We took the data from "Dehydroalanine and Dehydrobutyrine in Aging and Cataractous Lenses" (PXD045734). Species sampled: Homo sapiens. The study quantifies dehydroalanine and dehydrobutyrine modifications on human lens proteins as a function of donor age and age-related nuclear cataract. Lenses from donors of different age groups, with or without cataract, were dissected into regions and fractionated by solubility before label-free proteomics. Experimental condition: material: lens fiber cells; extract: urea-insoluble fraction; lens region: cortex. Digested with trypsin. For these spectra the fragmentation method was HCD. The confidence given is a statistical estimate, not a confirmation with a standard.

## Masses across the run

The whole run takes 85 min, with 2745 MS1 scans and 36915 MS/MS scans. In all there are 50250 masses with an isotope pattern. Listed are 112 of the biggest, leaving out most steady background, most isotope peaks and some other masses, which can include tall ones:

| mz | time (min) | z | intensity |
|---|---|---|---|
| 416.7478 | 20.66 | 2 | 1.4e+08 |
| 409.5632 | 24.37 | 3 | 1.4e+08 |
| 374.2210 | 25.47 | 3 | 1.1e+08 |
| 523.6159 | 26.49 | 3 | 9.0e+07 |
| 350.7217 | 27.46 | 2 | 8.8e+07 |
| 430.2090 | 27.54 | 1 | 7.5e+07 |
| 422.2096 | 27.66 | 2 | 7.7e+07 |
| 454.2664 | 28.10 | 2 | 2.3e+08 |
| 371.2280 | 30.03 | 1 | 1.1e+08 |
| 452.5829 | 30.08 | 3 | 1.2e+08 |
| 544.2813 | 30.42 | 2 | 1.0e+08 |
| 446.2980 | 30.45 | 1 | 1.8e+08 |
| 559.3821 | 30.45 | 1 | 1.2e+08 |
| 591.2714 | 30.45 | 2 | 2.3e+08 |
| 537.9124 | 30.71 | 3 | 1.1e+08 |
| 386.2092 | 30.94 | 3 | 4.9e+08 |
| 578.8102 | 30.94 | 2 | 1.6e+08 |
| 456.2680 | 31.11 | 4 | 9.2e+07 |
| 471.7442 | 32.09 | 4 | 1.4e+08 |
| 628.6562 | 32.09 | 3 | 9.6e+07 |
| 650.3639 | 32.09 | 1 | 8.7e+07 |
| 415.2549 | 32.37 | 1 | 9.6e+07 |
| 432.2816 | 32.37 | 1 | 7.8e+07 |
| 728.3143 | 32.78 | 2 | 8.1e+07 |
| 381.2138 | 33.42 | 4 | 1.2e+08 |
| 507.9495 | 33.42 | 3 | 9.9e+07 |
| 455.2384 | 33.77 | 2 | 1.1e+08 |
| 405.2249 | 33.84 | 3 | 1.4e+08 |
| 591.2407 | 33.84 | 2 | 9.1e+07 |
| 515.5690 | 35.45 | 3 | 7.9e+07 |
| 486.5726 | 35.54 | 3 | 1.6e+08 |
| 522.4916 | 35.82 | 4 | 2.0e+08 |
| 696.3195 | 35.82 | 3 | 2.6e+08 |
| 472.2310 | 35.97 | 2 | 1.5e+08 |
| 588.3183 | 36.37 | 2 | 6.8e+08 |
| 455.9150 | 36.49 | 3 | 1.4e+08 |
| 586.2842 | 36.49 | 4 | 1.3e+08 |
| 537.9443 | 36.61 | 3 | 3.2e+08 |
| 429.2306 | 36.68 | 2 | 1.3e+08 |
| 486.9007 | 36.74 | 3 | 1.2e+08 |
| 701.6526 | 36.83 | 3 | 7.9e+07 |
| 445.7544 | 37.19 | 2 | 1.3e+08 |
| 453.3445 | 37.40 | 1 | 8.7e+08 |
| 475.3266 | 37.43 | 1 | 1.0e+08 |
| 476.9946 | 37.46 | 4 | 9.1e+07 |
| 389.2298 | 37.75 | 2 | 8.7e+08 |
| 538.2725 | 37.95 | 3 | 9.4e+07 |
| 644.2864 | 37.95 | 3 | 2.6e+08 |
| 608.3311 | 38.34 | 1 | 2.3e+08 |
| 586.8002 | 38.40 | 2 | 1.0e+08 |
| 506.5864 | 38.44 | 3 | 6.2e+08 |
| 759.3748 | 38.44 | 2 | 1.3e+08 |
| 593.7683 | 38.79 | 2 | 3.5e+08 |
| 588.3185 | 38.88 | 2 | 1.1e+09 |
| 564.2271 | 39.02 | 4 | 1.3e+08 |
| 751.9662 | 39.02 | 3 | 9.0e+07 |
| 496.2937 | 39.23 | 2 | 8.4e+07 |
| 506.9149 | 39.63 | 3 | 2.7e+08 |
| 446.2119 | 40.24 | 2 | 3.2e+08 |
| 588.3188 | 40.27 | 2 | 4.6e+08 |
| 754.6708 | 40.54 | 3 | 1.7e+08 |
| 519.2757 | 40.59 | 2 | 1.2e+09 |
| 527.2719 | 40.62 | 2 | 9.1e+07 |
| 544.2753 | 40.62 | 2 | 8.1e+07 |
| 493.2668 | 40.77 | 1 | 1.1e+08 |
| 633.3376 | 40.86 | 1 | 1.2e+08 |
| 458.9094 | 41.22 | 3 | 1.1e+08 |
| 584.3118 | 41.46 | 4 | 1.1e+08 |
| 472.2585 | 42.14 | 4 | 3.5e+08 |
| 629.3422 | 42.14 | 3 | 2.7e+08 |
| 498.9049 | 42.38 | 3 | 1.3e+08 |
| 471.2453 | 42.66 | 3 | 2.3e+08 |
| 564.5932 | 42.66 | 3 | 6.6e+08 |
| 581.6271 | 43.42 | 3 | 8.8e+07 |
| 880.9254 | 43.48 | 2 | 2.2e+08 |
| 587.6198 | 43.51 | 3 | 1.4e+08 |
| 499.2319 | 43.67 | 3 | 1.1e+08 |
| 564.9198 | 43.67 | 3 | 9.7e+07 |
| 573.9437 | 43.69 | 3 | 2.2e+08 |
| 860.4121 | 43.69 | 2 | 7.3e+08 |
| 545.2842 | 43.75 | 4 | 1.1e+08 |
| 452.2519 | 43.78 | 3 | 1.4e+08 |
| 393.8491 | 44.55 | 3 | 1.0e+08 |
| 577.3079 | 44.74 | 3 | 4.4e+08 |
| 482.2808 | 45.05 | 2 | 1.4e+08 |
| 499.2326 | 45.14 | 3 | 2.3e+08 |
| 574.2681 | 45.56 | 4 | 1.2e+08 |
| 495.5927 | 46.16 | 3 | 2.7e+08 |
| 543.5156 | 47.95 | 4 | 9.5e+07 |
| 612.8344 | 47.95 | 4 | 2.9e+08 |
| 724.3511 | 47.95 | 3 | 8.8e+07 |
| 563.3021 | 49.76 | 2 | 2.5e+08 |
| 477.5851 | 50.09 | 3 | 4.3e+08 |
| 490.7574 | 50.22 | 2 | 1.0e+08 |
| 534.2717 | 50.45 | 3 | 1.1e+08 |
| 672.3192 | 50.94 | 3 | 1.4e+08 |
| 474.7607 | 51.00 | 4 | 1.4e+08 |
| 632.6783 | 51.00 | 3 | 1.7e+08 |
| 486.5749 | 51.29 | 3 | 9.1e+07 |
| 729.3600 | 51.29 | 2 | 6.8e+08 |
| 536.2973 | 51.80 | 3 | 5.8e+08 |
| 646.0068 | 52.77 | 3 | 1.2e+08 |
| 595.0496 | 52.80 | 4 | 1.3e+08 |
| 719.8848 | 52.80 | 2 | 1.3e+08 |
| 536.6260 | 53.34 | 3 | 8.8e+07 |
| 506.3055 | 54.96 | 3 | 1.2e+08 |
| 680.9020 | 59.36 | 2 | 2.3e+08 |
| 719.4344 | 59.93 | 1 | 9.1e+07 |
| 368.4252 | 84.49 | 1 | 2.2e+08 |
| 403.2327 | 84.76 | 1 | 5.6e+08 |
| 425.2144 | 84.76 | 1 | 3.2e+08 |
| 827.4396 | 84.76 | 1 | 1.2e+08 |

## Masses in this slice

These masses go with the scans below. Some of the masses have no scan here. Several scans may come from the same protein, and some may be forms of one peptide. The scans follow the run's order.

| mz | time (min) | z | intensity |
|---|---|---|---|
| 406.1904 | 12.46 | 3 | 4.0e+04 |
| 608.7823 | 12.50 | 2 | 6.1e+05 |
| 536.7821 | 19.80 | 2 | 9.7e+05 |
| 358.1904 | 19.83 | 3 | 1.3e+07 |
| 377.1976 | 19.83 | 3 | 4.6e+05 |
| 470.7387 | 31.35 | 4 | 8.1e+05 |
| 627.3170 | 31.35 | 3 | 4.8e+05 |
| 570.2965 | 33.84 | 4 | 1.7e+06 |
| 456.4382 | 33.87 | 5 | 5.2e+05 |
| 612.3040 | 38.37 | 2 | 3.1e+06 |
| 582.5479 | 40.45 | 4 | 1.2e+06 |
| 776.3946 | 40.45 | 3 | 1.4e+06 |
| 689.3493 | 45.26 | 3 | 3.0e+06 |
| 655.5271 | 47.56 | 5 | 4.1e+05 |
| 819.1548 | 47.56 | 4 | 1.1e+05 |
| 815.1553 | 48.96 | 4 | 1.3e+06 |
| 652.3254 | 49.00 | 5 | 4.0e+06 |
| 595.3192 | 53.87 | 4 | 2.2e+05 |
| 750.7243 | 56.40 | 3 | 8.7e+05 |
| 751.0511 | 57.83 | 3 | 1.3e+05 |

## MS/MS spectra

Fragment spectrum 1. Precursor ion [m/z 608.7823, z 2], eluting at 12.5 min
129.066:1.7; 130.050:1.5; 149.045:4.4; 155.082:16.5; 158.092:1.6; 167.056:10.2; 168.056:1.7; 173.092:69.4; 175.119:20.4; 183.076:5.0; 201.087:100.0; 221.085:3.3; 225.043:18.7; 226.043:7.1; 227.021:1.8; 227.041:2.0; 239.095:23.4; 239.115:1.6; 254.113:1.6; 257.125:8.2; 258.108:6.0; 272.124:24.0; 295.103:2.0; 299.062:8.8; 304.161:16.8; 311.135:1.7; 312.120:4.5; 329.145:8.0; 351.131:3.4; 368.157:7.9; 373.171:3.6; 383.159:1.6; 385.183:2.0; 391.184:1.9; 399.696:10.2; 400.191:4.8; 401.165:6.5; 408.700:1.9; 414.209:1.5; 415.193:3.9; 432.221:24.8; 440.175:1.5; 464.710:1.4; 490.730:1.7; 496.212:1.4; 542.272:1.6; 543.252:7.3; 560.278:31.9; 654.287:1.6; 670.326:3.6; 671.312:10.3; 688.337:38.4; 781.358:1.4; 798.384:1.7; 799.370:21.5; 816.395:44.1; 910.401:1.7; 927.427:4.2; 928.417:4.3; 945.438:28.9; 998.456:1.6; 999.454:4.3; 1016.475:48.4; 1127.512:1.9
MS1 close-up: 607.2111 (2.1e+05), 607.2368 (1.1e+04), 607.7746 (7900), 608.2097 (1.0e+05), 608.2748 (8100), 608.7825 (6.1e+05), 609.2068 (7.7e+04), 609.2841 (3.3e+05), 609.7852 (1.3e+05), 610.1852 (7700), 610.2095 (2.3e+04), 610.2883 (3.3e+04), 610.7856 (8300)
Interpreted peaks: y1-NH3 158.092, a2 173.092, y1 175.119, b2-H2O 183.076, b2 201.087, b3-H2O 254.113, int QQ 257.125, int EQ 258.108, b3 272.124, y2 304.161, int AEQ-H2O 311.135, int AEQ 329.145, a4 373.171, b4-H2O 383.159, int QQQ 385.183, y6-H2O(2+) 399.696, y6-NH3(2+) 400.191, b4 401.165, y6(2+) 408.700, y3-H2O 414.209, y3-NH3 415.193, y3 432.221, y7-NH3(2+) 464.710, y4-H2O 542.272, y4-NH3 543.252, y4 560.278, y5-H2O 670.326, y5-NH3 671.312, y5 688.337, y6-H2O 798.384, y6-NH3 799.370, y6 816.395, y7-H2O 927.427, y7-NH3 928.417, y7 945.438, y8-H2O 998.456, y8-NH3 999.454, y8 1016.475, y9-H2O 1127.512
Best hit: AEAEQQQQER (confidence 99%)
From: Phakinin (BFSP2, Q13515)

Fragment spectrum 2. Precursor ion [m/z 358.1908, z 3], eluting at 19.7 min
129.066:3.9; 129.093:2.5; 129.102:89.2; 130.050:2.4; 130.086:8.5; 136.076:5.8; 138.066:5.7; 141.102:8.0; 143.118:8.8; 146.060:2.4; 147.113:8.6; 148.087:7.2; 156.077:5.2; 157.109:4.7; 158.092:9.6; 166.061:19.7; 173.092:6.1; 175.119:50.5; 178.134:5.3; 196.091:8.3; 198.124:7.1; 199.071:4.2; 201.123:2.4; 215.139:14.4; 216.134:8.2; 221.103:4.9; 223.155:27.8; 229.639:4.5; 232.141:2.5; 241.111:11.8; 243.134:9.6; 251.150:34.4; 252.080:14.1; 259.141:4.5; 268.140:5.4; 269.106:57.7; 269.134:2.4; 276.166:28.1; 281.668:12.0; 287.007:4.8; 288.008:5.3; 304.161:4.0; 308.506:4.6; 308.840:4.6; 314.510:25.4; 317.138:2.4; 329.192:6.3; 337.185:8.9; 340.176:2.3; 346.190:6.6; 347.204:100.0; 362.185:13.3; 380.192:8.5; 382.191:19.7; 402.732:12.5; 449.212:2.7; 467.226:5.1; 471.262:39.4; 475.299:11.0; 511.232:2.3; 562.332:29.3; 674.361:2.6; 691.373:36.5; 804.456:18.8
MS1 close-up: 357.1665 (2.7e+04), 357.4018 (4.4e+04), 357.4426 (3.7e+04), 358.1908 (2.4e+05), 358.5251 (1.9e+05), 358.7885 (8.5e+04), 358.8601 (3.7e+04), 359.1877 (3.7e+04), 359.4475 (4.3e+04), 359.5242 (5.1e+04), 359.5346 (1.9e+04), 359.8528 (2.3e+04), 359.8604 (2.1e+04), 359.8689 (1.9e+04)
Interpreted peaks: y1-H2O 157.109, y1-NH3 158.092, int AT 173.092, y1 175.119, int SK-H2O 198.124, int LE-CO 215.139, int SK 216.134, int HL-CO 223.155, y4-NH3(2+) 229.639, a2 241.111, int LE 243.134, int HL 251.150, y2-NH3 259.141, b2 269.106, y2 276.166, y5(2+) 281.668, y8(3+) 314.510, y3-H2O 329.192, y6-H2O(2+) 337.185, y6(2+) 346.190, y3 347.204, int HLE-H2O 362.185, int HLE 380.192, b3 382.191, y7(2+) 402.732, int HLES 467.226, y8(2+) 471.262, y4 475.299, b4 511.232, y5 562.332, y6 691.373, y7 804.456
Best hit: MHLESKATR (confidence 99%)
From: Phakinin (BFSP2, Q13515)

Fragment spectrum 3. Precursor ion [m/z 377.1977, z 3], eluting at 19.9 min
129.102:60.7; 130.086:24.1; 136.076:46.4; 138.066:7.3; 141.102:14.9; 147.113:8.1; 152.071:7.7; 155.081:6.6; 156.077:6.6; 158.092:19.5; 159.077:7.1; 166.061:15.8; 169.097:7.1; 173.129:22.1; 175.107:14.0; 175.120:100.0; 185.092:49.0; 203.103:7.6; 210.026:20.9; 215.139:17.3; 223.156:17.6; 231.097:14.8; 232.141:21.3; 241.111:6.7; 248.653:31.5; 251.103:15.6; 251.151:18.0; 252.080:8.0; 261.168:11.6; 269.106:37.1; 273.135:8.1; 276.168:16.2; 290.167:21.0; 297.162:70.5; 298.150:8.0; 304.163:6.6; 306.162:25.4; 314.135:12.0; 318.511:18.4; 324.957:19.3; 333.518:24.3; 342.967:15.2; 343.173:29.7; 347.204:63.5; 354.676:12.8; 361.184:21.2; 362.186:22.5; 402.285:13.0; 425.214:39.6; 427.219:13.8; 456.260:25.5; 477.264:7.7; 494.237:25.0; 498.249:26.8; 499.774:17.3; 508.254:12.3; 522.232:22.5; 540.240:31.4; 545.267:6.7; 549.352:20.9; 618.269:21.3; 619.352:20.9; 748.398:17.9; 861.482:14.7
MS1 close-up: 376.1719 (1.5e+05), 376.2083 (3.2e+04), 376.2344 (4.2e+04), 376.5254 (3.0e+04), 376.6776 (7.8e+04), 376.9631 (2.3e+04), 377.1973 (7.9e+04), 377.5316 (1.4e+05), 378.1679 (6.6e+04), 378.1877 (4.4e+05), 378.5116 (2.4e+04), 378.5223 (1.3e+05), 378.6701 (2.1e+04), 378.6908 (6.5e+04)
Against scan 2, this peptide measures about 57.02 Da heavier. Recurring here: that scan's b2, y1, y2 and y3. Moved by the same mass, divided by the ion's charge: that scan's y5 to 619.352, y6 to 748.398, y7 to 861.482, y8(2+) to 499.774, y8(3+) to 333.518.
Interpreted peaks: y1-NH3 158.092, y1 175.120, a2 241.111, b2 269.106, y2 276.168, y8(3+) 333.518, y3 347.204, y8(2+) 499.774, y5 619.352, y6 748.398, y7 861.482
Best hit: MHLESK[+57.0215]ATR (confidence 70%) / other (confidence 30%)
From: Phakinin (BFSP2, Q13515), if the peptide is right

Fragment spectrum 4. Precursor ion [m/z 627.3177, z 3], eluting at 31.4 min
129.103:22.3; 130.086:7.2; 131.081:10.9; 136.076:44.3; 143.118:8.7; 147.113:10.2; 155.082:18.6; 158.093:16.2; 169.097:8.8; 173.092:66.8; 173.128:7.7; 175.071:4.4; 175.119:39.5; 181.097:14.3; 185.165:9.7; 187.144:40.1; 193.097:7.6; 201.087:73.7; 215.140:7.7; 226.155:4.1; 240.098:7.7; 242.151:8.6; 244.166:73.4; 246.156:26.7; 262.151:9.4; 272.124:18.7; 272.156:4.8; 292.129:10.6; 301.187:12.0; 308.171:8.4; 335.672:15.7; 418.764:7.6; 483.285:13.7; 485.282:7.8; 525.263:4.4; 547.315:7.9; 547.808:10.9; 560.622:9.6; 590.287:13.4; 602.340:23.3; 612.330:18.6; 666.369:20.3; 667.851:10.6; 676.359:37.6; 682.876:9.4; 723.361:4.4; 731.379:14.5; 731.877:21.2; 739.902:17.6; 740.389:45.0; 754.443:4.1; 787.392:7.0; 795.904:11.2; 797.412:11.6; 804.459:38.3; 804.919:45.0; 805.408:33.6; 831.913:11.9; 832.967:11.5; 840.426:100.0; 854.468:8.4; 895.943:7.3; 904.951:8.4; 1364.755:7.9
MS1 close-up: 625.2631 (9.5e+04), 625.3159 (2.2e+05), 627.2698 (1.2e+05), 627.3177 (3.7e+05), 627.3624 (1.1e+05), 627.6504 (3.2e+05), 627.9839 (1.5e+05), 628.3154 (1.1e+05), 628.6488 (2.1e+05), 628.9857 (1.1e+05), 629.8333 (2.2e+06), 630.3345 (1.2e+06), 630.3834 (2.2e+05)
Compared with scan 1, this peptide measures about 663.38 Da heavier. Shared peaks include scan 1's b2, b3 and y1. Shifted by that mass, divided by the ion's charge: that scan's y6(2+) to 740.389 (y12(2+) here).
Interpreted peaks: y1-NH3 158.093, a2 173.092, y1 175.119, b2 201.087, y2 246.156, b3 272.124, y7(2+) 418.764, y8(2+) 483.285, y9(2+) 547.808, y14(3+) 560.622, y10(2+) 612.330, y11-NH3(2+) 667.851, y11(2+) 676.359, y12-H2O(2+) 731.379, y12-NH3(2+) 731.877, y12(2+) 740.389, y13-H2O(2+) 795.904, y13(2+) 804.919, y14-NH3(2+) 831.913, y14(2+) 840.426, y15-H2O(2+) 895.943, y15(2+) 904.951
Best hit: AEAEQQQ[+0.9840]Q[+0.9840]ERAHLLAR (confidence 95%)
From: Phakinin (BFSP2, Q13515)

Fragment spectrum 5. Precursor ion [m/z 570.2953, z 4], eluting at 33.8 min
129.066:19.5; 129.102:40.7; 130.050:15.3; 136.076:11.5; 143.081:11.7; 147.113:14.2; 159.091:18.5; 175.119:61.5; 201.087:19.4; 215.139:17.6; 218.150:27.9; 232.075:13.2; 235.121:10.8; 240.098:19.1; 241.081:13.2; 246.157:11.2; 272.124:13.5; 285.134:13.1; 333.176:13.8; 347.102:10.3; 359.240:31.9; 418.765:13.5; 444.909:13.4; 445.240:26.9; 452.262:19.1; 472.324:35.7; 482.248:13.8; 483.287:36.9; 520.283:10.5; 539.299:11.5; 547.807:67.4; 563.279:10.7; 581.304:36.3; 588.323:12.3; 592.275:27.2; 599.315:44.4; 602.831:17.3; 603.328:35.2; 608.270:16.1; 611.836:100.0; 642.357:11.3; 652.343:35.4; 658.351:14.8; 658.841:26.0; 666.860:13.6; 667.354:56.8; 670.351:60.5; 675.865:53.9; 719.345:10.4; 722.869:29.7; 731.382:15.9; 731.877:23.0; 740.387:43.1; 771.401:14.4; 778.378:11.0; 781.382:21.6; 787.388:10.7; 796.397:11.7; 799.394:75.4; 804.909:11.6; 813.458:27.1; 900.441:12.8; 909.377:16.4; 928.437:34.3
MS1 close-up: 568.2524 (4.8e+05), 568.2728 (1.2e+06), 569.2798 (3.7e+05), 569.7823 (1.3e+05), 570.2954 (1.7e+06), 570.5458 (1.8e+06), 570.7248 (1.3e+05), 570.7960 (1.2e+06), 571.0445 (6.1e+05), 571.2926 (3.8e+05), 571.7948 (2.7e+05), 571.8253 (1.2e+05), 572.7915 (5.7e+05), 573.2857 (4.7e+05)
Relative to scan 4, the neutral mass is about 398.22 Da heavier. Recurring here: scan 4's y1, y2, y7(2+), y8(2+), y9(2+), y12(2+) and y13(2+). Moved by the same mass: scan 4's b2 to 599.315 (b5 here), b3 to 670.351 (b6 here).
Interpreted peaks: y1 175.119, int AE 201.087, a2 215.139, y2 246.157, int AEA 272.124, y3 359.240, y7(2+) 418.765, b4-H2O 452.262, y4 472.324, y8(2+) 483.287, y9-NH3(2+) 539.299, y9(2+) 547.807, b5-H2O 581.304, b5 599.315, y10-H2O(2+) 602.831, y10-NH3(2+) 603.328, y10(2+) 611.836, a6 642.357, b6-H2O 652.343, y11-H2O(2+) 666.860, y11-NH3(2+) 667.354, b6 670.351, y11(2+) 675.865, y12-H2O(2+) 731.382, y12-NH3(2+) 731.877, y12(2+) 740.387, a7 771.401, b7-H2O 781.382, y13-NH3(2+) 796.397, b7 799.394, y13(2+) 804.909, a8 900.441, b8 928.437
Best hit: EIRAEAEQ[+0.9840]QQQ[+0.9840]ERAHLLAR (confidence 95%)
From: Phakinin (BFSP2, Q13515)

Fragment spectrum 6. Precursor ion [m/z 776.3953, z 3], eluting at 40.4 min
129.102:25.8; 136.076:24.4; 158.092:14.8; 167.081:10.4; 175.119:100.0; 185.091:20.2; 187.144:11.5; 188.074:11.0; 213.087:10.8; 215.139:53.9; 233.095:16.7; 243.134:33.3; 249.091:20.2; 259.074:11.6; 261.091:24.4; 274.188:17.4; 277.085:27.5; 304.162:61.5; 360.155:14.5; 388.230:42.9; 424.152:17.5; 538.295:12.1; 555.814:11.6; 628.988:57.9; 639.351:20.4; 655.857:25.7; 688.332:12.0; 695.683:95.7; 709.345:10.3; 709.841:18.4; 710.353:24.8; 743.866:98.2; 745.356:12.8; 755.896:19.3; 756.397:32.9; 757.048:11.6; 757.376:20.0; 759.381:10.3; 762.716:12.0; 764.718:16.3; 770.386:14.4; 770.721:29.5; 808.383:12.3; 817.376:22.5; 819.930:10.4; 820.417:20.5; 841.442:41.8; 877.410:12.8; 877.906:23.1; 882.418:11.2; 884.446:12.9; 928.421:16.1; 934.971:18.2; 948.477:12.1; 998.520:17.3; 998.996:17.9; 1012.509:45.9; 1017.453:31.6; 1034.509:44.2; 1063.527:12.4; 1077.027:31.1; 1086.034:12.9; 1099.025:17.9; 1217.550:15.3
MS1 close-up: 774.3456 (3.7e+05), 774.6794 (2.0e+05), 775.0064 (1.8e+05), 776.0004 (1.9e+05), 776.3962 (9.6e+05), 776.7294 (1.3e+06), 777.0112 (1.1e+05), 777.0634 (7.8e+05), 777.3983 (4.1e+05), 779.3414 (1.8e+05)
Compared with scan 1, the neutral mass is about 1110.61 Da heavier. The peaks in common include that scan's y1, y2 and y5.
Interpreted peaks: y1-NH3 158.092, y1 175.119, a2 215.139, b2 243.134, y2 304.162, b9(2+) 555.814, b11(2+) 655.857, y5 688.332, y17(3+) 695.683, y12(2+) 743.866, b13(2+) 755.896, b13(2+) isotope 756.397, p-H2O(3+) 770.386, p-NH3(3+) 770.721, y13(2+) 808.383, y6 817.376, b14(2+) 820.417, b7 841.442, b15(2+) 884.446, b16(2+) 948.477, y16-NH3(2+) 998.996, b17(2+) 1012.509, y8 1017.453, y17-NH3(2+) 1034.509, b18(2+) 1077.027, y18-NH3(2+) 1099.025, y10 1217.550
Best hit: LEAELREIRAEAEQ[+0.9840]QQQER (confidence 95%)
From: Phakinin (BFSP2, Q13515)

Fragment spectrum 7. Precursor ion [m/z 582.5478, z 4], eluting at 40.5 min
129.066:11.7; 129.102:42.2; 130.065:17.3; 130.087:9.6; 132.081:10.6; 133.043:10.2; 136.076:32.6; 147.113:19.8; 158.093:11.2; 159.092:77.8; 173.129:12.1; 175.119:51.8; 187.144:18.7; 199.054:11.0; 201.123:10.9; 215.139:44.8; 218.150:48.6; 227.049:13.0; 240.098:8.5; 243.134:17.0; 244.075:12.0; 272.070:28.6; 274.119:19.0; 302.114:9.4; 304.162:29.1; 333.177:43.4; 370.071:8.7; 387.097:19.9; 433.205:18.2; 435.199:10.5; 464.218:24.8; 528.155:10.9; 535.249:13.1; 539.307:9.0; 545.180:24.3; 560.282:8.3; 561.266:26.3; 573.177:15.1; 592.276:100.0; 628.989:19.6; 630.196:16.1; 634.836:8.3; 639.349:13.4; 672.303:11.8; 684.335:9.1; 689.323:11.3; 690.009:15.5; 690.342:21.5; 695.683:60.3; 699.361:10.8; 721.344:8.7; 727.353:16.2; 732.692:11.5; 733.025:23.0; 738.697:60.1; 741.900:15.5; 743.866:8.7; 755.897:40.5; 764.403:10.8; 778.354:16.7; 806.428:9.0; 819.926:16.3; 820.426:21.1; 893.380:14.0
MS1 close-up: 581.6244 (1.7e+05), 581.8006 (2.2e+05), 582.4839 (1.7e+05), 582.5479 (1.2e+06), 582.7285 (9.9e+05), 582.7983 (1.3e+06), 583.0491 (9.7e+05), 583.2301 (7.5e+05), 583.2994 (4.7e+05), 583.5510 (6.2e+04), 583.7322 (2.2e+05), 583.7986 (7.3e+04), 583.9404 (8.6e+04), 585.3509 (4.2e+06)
The same neutral mass as scan 6, in a different charge state and at about the same time. A modification may sit on another residue here, which would move the fragments between the two sites. Shared peaks include scan 6's b2, b13(2+), y1, y2, y12(2+) and y17(3+).
Interpreted peaks: y1-NH3 158.093, y1 175.119, a2 215.139, b2 243.134, y2 304.162, y3 433.205, y4 561.266, y15(3+) 628.989, y5 689.323, y17(3+) 695.683, y18(3+) 738.697, y12(2+) 743.866, b13(2+) 755.897, b14(2+) 819.926, b14(2+) isotope 820.426
Best hit: LEAELREIRAEAEQQQQ[+0.9840]ER (confidence 95%)
From: Phakinin (BFSP2, Q13515)

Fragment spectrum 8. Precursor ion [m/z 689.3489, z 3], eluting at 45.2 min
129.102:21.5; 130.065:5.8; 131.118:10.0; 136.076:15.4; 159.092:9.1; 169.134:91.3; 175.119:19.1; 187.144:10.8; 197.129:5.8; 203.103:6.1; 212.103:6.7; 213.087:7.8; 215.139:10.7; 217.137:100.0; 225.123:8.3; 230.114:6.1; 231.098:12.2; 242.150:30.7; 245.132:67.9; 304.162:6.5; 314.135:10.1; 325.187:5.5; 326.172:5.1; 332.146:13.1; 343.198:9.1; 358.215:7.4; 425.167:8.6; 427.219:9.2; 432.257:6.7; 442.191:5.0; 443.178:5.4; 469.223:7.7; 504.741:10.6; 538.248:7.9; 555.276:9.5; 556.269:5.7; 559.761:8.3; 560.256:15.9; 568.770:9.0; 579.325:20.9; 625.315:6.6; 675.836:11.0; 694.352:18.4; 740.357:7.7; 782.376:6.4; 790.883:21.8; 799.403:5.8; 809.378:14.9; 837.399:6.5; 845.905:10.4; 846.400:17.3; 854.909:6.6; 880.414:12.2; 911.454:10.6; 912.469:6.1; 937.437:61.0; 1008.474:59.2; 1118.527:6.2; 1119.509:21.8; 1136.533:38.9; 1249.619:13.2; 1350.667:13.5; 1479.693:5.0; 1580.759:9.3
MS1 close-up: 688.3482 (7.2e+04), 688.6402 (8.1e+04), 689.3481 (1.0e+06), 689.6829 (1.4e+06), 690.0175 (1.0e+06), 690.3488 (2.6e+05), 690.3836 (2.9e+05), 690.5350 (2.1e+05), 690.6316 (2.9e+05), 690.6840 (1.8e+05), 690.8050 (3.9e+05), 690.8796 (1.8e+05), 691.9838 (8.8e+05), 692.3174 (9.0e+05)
Interpreted peaks: y1 175.119, int TI-CO 187.144, int TI-H2O 197.129, int TE-CO 203.103, int QT-H2O 212.103, int TE-H2O 213.087, int TI 215.139, a2 217.137, int QT 230.114, int TE 231.098, int LQ 242.150, b2 245.132, y2 304.162, int TET-H2O 314.135, int LQT-H2O 325.187, int TET 332.146, int LQT 343.198, b3 358.215, y3 432.257, y8(2+) 469.223, y9(2+) 504.741, y10-H2O(2+) 559.761, y10-NH3(2+) 560.256, y10(2+) 568.770, y4 579.325, y11(2+) 625.315, y12(2+) 675.836, y5 694.352, y13(2+) 740.357, y14(2+) 790.883, b7-H2O 799.403, y6 809.378, y15-H2O(2+) 845.905, y15-NH3(2+) 846.400, y15(2+) 854.909, y7 880.414, y16(2+) 911.454, y8 937.437, y9 1008.474, y10-H2O 1118.527, y10-NH3 1119.509, y10 1136.533, y11 1249.619, y12 1350.667, y14 1580.759
Best hit: LMLQTETIQAGADDFKER (confidence 99%)
From: Phakinin (BFSP2, Q13515)

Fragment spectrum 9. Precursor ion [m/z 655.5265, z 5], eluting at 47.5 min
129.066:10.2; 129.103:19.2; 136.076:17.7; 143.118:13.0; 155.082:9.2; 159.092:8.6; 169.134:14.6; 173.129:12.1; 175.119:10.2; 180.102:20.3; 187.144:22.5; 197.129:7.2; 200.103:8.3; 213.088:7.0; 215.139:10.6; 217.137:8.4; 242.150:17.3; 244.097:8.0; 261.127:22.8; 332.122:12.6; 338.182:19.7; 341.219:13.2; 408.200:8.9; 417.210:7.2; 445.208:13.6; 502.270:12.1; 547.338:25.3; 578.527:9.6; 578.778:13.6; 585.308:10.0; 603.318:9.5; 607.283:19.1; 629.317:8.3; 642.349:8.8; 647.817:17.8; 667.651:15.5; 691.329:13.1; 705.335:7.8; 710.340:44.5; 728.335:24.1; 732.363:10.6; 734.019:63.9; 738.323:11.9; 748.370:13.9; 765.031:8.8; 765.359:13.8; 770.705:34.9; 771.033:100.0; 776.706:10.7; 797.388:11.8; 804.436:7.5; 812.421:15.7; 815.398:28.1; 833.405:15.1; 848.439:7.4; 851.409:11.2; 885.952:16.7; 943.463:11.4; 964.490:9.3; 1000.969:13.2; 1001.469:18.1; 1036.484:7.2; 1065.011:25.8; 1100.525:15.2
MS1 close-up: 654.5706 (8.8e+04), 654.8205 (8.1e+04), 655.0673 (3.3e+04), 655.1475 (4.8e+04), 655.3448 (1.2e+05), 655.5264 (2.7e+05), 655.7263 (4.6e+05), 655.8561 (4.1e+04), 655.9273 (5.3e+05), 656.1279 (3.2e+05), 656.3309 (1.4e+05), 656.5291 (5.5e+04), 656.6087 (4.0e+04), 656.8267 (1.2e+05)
Interpreted peaks: int AG 129.066, y1-H2O 129.103, immonium Y 136.076, int TI-CO 187.144, b2-CH4SO 197.129, int QA 200.103, int TI 215.139, int LQ 242.150, b2 261.127, b4 502.270, y4 547.338, b5-H2O 585.308, b5 603.318, y14(3+) 629.317, y15(3+) 667.651, y16(3+) 691.329, y17(3+) 710.340, b6 732.363, y18(3+) 734.019, y11(2+) 748.370, y19(3+) 776.706, y6 804.436, y12(2+) 812.421, b7-H2O 815.398, b7 833.405, y13(2+) 885.952, y14(2+) 943.463, y15(2+) 1000.969, y15(2+) isotope 1001.469, y16(2+) 1036.484, y17(2+) 1065.011, y18(2+) 1100.525
Best hit: LM[+15.9949]LQTETIQAGADDFKERYENEQPFRK (confidence 99%)
From: Phakinin (BFSP2, Q13515)

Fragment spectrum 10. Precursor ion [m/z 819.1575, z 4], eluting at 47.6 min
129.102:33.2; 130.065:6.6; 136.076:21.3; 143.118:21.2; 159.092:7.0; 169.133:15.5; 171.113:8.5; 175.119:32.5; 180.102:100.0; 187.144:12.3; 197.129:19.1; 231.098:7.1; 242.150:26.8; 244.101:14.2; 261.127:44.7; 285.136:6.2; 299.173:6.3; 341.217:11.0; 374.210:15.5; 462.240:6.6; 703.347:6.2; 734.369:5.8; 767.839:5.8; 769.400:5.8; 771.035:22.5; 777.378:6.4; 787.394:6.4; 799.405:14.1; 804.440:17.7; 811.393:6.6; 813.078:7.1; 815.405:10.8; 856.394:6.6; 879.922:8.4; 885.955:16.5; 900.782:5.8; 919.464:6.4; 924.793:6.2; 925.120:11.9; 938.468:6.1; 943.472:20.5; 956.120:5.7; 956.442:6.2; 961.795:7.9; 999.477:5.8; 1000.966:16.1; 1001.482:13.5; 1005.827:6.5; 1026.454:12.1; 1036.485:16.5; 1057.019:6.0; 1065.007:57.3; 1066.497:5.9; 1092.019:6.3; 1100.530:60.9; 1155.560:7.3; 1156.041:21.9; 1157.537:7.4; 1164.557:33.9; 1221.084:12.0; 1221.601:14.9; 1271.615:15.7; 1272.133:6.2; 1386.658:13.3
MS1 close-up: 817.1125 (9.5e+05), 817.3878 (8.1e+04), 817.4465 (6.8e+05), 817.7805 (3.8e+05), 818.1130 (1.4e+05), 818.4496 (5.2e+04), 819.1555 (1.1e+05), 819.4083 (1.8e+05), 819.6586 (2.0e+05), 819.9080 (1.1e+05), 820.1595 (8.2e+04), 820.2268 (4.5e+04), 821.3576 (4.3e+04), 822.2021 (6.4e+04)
Same neutral mass as scan 9, at another charge and at about the same time. Shared peaks include that scan's b2, y6, y13(2+), y14(2+), y15(2+), y16(2+), y17(2+) and y18(2+).
Interpreted peaks: y1-H2O 129.102, immonium Y 136.076, b2-CH4SO 197.129, int TE 231.098, int LQ 242.150, b2 261.127, b3 374.210, y6 804.440, b7-H2O 815.405, y13(2+) 885.955, y23(3+) 924.793, y23(3+) isotope 925.120, y14(2+) 943.472, y15(2+) 1000.966, y16(2+) 1036.485, y17(2+) 1065.007, y18-NH3(2+) 1092.019, y18(2+) 1100.530, y19-H2O(2+) 1155.560, y19-NH3(2+) 1156.041, y19(2+) 1164.557, y20(2+) 1221.084, y21(2+) 1271.615, y23(2+) 1386.658
Best hit: LM[+15.9949]LQTETIQAGADDFKERYENEQPFRK (confidence 99%)
From: Phakinin (BFSP2, Q13515)

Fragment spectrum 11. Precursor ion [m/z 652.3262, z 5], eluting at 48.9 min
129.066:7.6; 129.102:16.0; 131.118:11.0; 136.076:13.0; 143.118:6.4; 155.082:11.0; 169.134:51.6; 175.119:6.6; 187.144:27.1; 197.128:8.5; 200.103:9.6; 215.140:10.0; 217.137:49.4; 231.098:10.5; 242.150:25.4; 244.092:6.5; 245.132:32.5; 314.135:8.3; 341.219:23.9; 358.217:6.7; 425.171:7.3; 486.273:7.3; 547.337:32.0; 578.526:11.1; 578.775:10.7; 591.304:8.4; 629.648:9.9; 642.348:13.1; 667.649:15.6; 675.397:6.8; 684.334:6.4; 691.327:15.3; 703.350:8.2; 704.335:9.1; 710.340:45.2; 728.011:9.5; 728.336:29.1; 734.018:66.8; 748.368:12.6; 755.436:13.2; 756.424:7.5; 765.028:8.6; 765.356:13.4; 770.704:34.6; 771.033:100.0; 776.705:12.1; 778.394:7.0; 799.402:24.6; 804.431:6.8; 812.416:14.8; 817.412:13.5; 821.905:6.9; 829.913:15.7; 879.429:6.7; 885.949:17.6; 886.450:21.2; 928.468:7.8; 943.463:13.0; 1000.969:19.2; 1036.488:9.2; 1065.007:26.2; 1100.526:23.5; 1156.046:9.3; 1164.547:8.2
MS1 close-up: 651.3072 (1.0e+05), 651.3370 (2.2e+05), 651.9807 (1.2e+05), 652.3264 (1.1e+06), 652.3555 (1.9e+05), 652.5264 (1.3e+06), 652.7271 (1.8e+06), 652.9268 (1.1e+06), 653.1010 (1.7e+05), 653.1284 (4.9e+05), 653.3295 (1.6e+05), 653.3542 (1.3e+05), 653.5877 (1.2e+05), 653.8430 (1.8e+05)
Compared with scan 9, the neutral mass is about 16.00 Da lighter. The peaks in common include that scan's y15(3+), y16(2+), y16(3+), y17(2+), y17(3+), y18(2+), y18(3+) and y19(3+). Moved by the same mass: scan 9's b2 to 245.132, b4 to 486.273, b7 to 817.412.
Interpreted peaks: int AG 129.066, y1-H2O 129.102, immonium Y 136.076, int TI-CO 187.144, int TI-H2O 197.128, int QA 200.103, int TI 215.140, a2 217.137, int TE 231.098, int LQ 242.150, int EN 244.092, b2 245.132, b3 358.217, b4 486.273, y4 547.337, y15(3+) 667.649, y5 675.397, y16(3+) 691.327, y17(3+) 710.340, y18(3+) 734.018, y11(2+) 748.368, y19(3+) 776.705, b7-H2O 799.402, y6 804.431, y12(2+) 812.416, b7 817.412, y13(2+) 885.949, y13(2+) isotope 886.450, y14(2+) 943.463, y15(2+) 1000.969, y16(2+) 1036.488, y17(2+) 1065.007, y18(2+) 1100.526, y19-NH3(2+) 1156.046, y19(2+) 1164.547
Best hit: LMLQTETIQAGADDFKERYENEQPFRK (confidence 99%)
From: Phakinin (BFSP2, Q13515)

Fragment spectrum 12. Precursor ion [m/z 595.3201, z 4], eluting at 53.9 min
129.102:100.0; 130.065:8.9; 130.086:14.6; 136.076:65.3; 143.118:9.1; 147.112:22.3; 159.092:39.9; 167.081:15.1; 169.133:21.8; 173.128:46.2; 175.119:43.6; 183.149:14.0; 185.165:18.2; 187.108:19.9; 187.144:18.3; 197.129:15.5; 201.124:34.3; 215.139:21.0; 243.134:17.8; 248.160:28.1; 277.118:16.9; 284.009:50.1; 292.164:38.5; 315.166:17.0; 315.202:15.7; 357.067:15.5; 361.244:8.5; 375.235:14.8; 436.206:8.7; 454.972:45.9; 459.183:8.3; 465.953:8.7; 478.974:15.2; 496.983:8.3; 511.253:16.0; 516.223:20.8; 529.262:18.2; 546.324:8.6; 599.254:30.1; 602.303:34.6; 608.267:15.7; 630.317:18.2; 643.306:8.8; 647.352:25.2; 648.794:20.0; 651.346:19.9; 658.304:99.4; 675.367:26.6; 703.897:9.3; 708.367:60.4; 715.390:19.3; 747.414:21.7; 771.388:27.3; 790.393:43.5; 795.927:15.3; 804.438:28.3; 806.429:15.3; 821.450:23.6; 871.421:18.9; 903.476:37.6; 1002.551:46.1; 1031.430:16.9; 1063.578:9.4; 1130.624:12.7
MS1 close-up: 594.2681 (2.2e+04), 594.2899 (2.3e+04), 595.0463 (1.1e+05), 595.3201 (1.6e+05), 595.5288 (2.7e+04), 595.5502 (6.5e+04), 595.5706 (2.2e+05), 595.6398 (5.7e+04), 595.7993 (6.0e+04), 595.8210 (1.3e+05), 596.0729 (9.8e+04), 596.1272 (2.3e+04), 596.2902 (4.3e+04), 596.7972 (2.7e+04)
Interpreted peaks: y1-H2O 129.102, y1-NH3 130.086, immonium Y 136.076, y1 147.112, y2 248.160, int INS 315.166, y3 361.244, b5-H2O 511.253, b5 529.262, y5 546.324, y11(2+) 647.352, b6 658.304, y6 675.367, y12(2+) 703.897, y13(2+) 747.414, b7 771.388, y7 790.393, y14-NH3(2+) 795.927, y14(2+) 804.438, y8 903.476, y9 1002.551
Best hit: KAAEEEINSLYKVIDEANLTK (confidence 99%)
From: Phakinin (BFSP2, Q13515)
Apparently also in the isolation window: RHEFTAEC[+57.0215]PSVLELGFETVR, charge 4, m/z 595.05; its peaks: y1 175.119, y3 375.235, y5 651.346, y6 708.367, y7 821.450, b8 1031.430, y9 1063.578

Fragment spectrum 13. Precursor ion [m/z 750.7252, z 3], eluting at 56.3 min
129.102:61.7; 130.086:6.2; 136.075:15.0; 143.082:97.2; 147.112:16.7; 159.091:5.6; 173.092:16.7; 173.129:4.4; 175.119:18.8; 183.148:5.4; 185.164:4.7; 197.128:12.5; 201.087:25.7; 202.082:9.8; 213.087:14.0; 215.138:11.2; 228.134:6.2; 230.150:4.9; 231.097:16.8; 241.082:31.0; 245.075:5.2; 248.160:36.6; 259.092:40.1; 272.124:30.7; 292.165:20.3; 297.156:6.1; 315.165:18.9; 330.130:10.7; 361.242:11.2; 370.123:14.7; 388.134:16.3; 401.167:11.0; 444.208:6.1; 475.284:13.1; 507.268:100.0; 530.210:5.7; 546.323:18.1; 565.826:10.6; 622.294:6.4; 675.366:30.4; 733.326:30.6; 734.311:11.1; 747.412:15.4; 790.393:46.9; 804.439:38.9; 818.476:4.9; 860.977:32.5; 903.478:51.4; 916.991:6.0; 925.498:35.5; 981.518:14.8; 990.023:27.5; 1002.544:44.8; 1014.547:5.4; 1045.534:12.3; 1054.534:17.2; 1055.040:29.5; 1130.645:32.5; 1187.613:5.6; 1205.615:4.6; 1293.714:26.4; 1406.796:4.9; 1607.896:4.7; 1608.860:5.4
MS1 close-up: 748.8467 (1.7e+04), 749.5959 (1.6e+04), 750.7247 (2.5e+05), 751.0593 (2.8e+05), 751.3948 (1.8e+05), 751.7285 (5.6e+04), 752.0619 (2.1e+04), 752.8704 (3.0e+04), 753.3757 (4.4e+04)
Compared with scan 12, this peptide measures about 128.10 Da lighter. Recurring here: scan 12's y3, y5, y6, y7, y8, y9, y13(2+) and y14(2+). Shifted by that mass: that scan's b5 to 401.167 (b4 here), b6 to 530.210 (b5 here).
Interpreted peaks: y1-H2O 129.102, y1-NH3 130.086, immonium Y 136.075, b2 143.082, y1 147.112, int AE-CO 173.092, int LT-H2O 197.128, int AE 201.087, int NS 202.082, int LT 215.138, int IN 228.134, y2-H2O 230.150, int EE-CO 231.097, int EE-H2O 241.082, int DE 245.075, y2 248.160, int EE 259.092, b3 272.124, int YK 292.165, int INS-H2O 297.156, int INS 315.165, int AEE 330.130, y3 361.242, int EEE-H2O 370.123, int EEE 388.134, b4 401.167, int EINS 444.208, y4 475.284, b5 530.210, y5 546.323, y10(2+) 565.826, y6 675.366, y13(2+) 747.412, y7 790.393, y14(2+) 804.439, y15(2+) 860.977, y8 903.478, y16-NH3(2+) 916.991, y16(2+) 925.498, y17-NH3(2+) 981.518, y17(2+) 990.023, y9 1002.544, y18-H2O(2+) 1045.534, y18(2+) 1054.534, y18(2+) isotope 1055.040, y10 1130.645, y11 1293.714, y12 1406.796
Best hit: AAEEEINSLYKVIDEANLTK (confidence 99%)
From: Phakinin (BFSP2, Q13515)

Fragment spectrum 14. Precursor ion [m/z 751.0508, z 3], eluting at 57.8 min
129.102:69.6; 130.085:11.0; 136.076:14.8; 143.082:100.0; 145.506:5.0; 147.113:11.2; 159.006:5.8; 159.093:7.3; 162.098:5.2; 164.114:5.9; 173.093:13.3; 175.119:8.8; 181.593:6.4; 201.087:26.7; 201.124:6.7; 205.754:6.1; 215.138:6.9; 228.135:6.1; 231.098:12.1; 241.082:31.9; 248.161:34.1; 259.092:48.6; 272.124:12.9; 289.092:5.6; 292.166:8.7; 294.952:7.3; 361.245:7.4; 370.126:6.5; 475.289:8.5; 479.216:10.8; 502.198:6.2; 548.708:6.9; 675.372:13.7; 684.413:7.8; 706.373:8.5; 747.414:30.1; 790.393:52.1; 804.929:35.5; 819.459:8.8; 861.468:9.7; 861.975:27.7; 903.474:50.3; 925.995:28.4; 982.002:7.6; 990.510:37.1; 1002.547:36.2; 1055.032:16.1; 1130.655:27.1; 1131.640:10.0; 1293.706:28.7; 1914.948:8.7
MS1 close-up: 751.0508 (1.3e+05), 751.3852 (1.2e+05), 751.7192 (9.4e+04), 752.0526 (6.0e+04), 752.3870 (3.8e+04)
Compared with scan 13, this peptide measures about 0.98 Da heavier. Shared peaks include scan 13's y4, y6, y7, y8, y9, y10, y11 and y13(2+). Moved by the same mass, divided by the ion's charge: scan 13's y14(2+) to 804.929, y15(2+) to 861.468, y16(2+) to 925.995, y17(2+) to 990.510, y18(2+) to 1055.032.
Interpreted peaks: y1-H2O 129.102, y1-NH3 130.085, immonium Y 136.076, b2 143.082, y1 147.113, int AE-CO 173.093, int AE 201.087, int SL 201.124, int LT 215.138, int NL 228.135, int EE-CO 231.098, int EE-H2O 241.082, y2 248.161, int EE 259.092, b3 272.124, int YK 292.166, y3 361.245, y4 475.289, int N[+0.9840]SLY 479.216, y6 675.372, y13(2+) 747.414, y7 790.393, y14(2+) 804.929, y15(2+) 861.468, y8 903.474, y16(2+) 925.995, y17-NH3(2+) 982.002, y17(2+) 990.510, y9 1002.547, y18(2+) 1055.032, y10 1130.655, y11 1293.706
Best hit: AAEEEIN[+0.9840]SLYKVIDEANLTK (confidence 99%)
From: Phakinin (BFSP2, Q13515)

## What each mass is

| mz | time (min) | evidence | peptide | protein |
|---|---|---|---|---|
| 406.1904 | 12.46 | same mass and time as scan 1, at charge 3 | AEAEQQQQER | BFSP2 |
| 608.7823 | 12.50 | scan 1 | AEAEQQQQER | BFSP2 |
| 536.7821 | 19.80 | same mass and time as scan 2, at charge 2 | MHLESKATR | BFSP2 |
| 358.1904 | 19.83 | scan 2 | MHLESKATR | BFSP2 |
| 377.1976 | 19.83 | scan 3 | MHLESK[+57.0215]ATR (uncertain) | BFSP2, if the peptide is right |
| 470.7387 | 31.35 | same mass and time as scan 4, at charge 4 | AEAEQQQ[+0.9840]Q[+0.9840]ERAHLLAR | BFSP2 |
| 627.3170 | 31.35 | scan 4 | AEAEQQQ[+0.9840]Q[+0.9840]ERAHLLAR | BFSP2 |
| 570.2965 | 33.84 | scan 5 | EIRAEAEQ[+0.9840]QQQ[+0.9840]ERAHLLAR | BFSP2 |
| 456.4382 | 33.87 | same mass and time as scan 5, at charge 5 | EIRAEAEQ[+0.9840]QQQ[+0.9840]ERAHLLAR | BFSP2 |
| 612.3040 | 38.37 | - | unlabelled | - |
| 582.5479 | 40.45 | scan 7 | LEAELREIRAEAEQQQQ[+0.9840]ER | BFSP2 |
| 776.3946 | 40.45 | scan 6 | LEAELREIRAEAEQ[+0.9840]QQQER | BFSP2 |
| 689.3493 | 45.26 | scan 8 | LMLQTETIQAGADDFKER | BFSP2 |
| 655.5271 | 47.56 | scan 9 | LM[+15.9949]LQTETIQAGADDFKERYENEQPFRK | BFSP2 |
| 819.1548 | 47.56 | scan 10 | LM[+15.9949]LQTETIQAGADDFKERYENEQPFRK | BFSP2 |
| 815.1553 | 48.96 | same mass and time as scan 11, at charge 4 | LMLQTETIQAGADDFKERYENEQPFRK | BFSP2 |
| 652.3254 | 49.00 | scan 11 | LMLQTETIQAGADDFKERYENEQPFRK | BFSP2 |
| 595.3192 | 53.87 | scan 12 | KAAEEEINSLYKVIDEANLTK | BFSP2 |
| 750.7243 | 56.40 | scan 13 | AAEEEINSLYKVIDEANLTK | BFSP2 |
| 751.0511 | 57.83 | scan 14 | AAEEEIN[+0.9840]SLYKVIDEANLTK | BFSP2 |

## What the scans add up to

- Scans 1, 2, 4, 5, 6, 7, 8, 9, 10, 11, 12, 13 and 14: 9 peptides of Phakinin (BFSP2, Q13515). These scans cover residues 138-146, 174-220 and 370-394 of its 415 residues. Scan 3 may belong here too.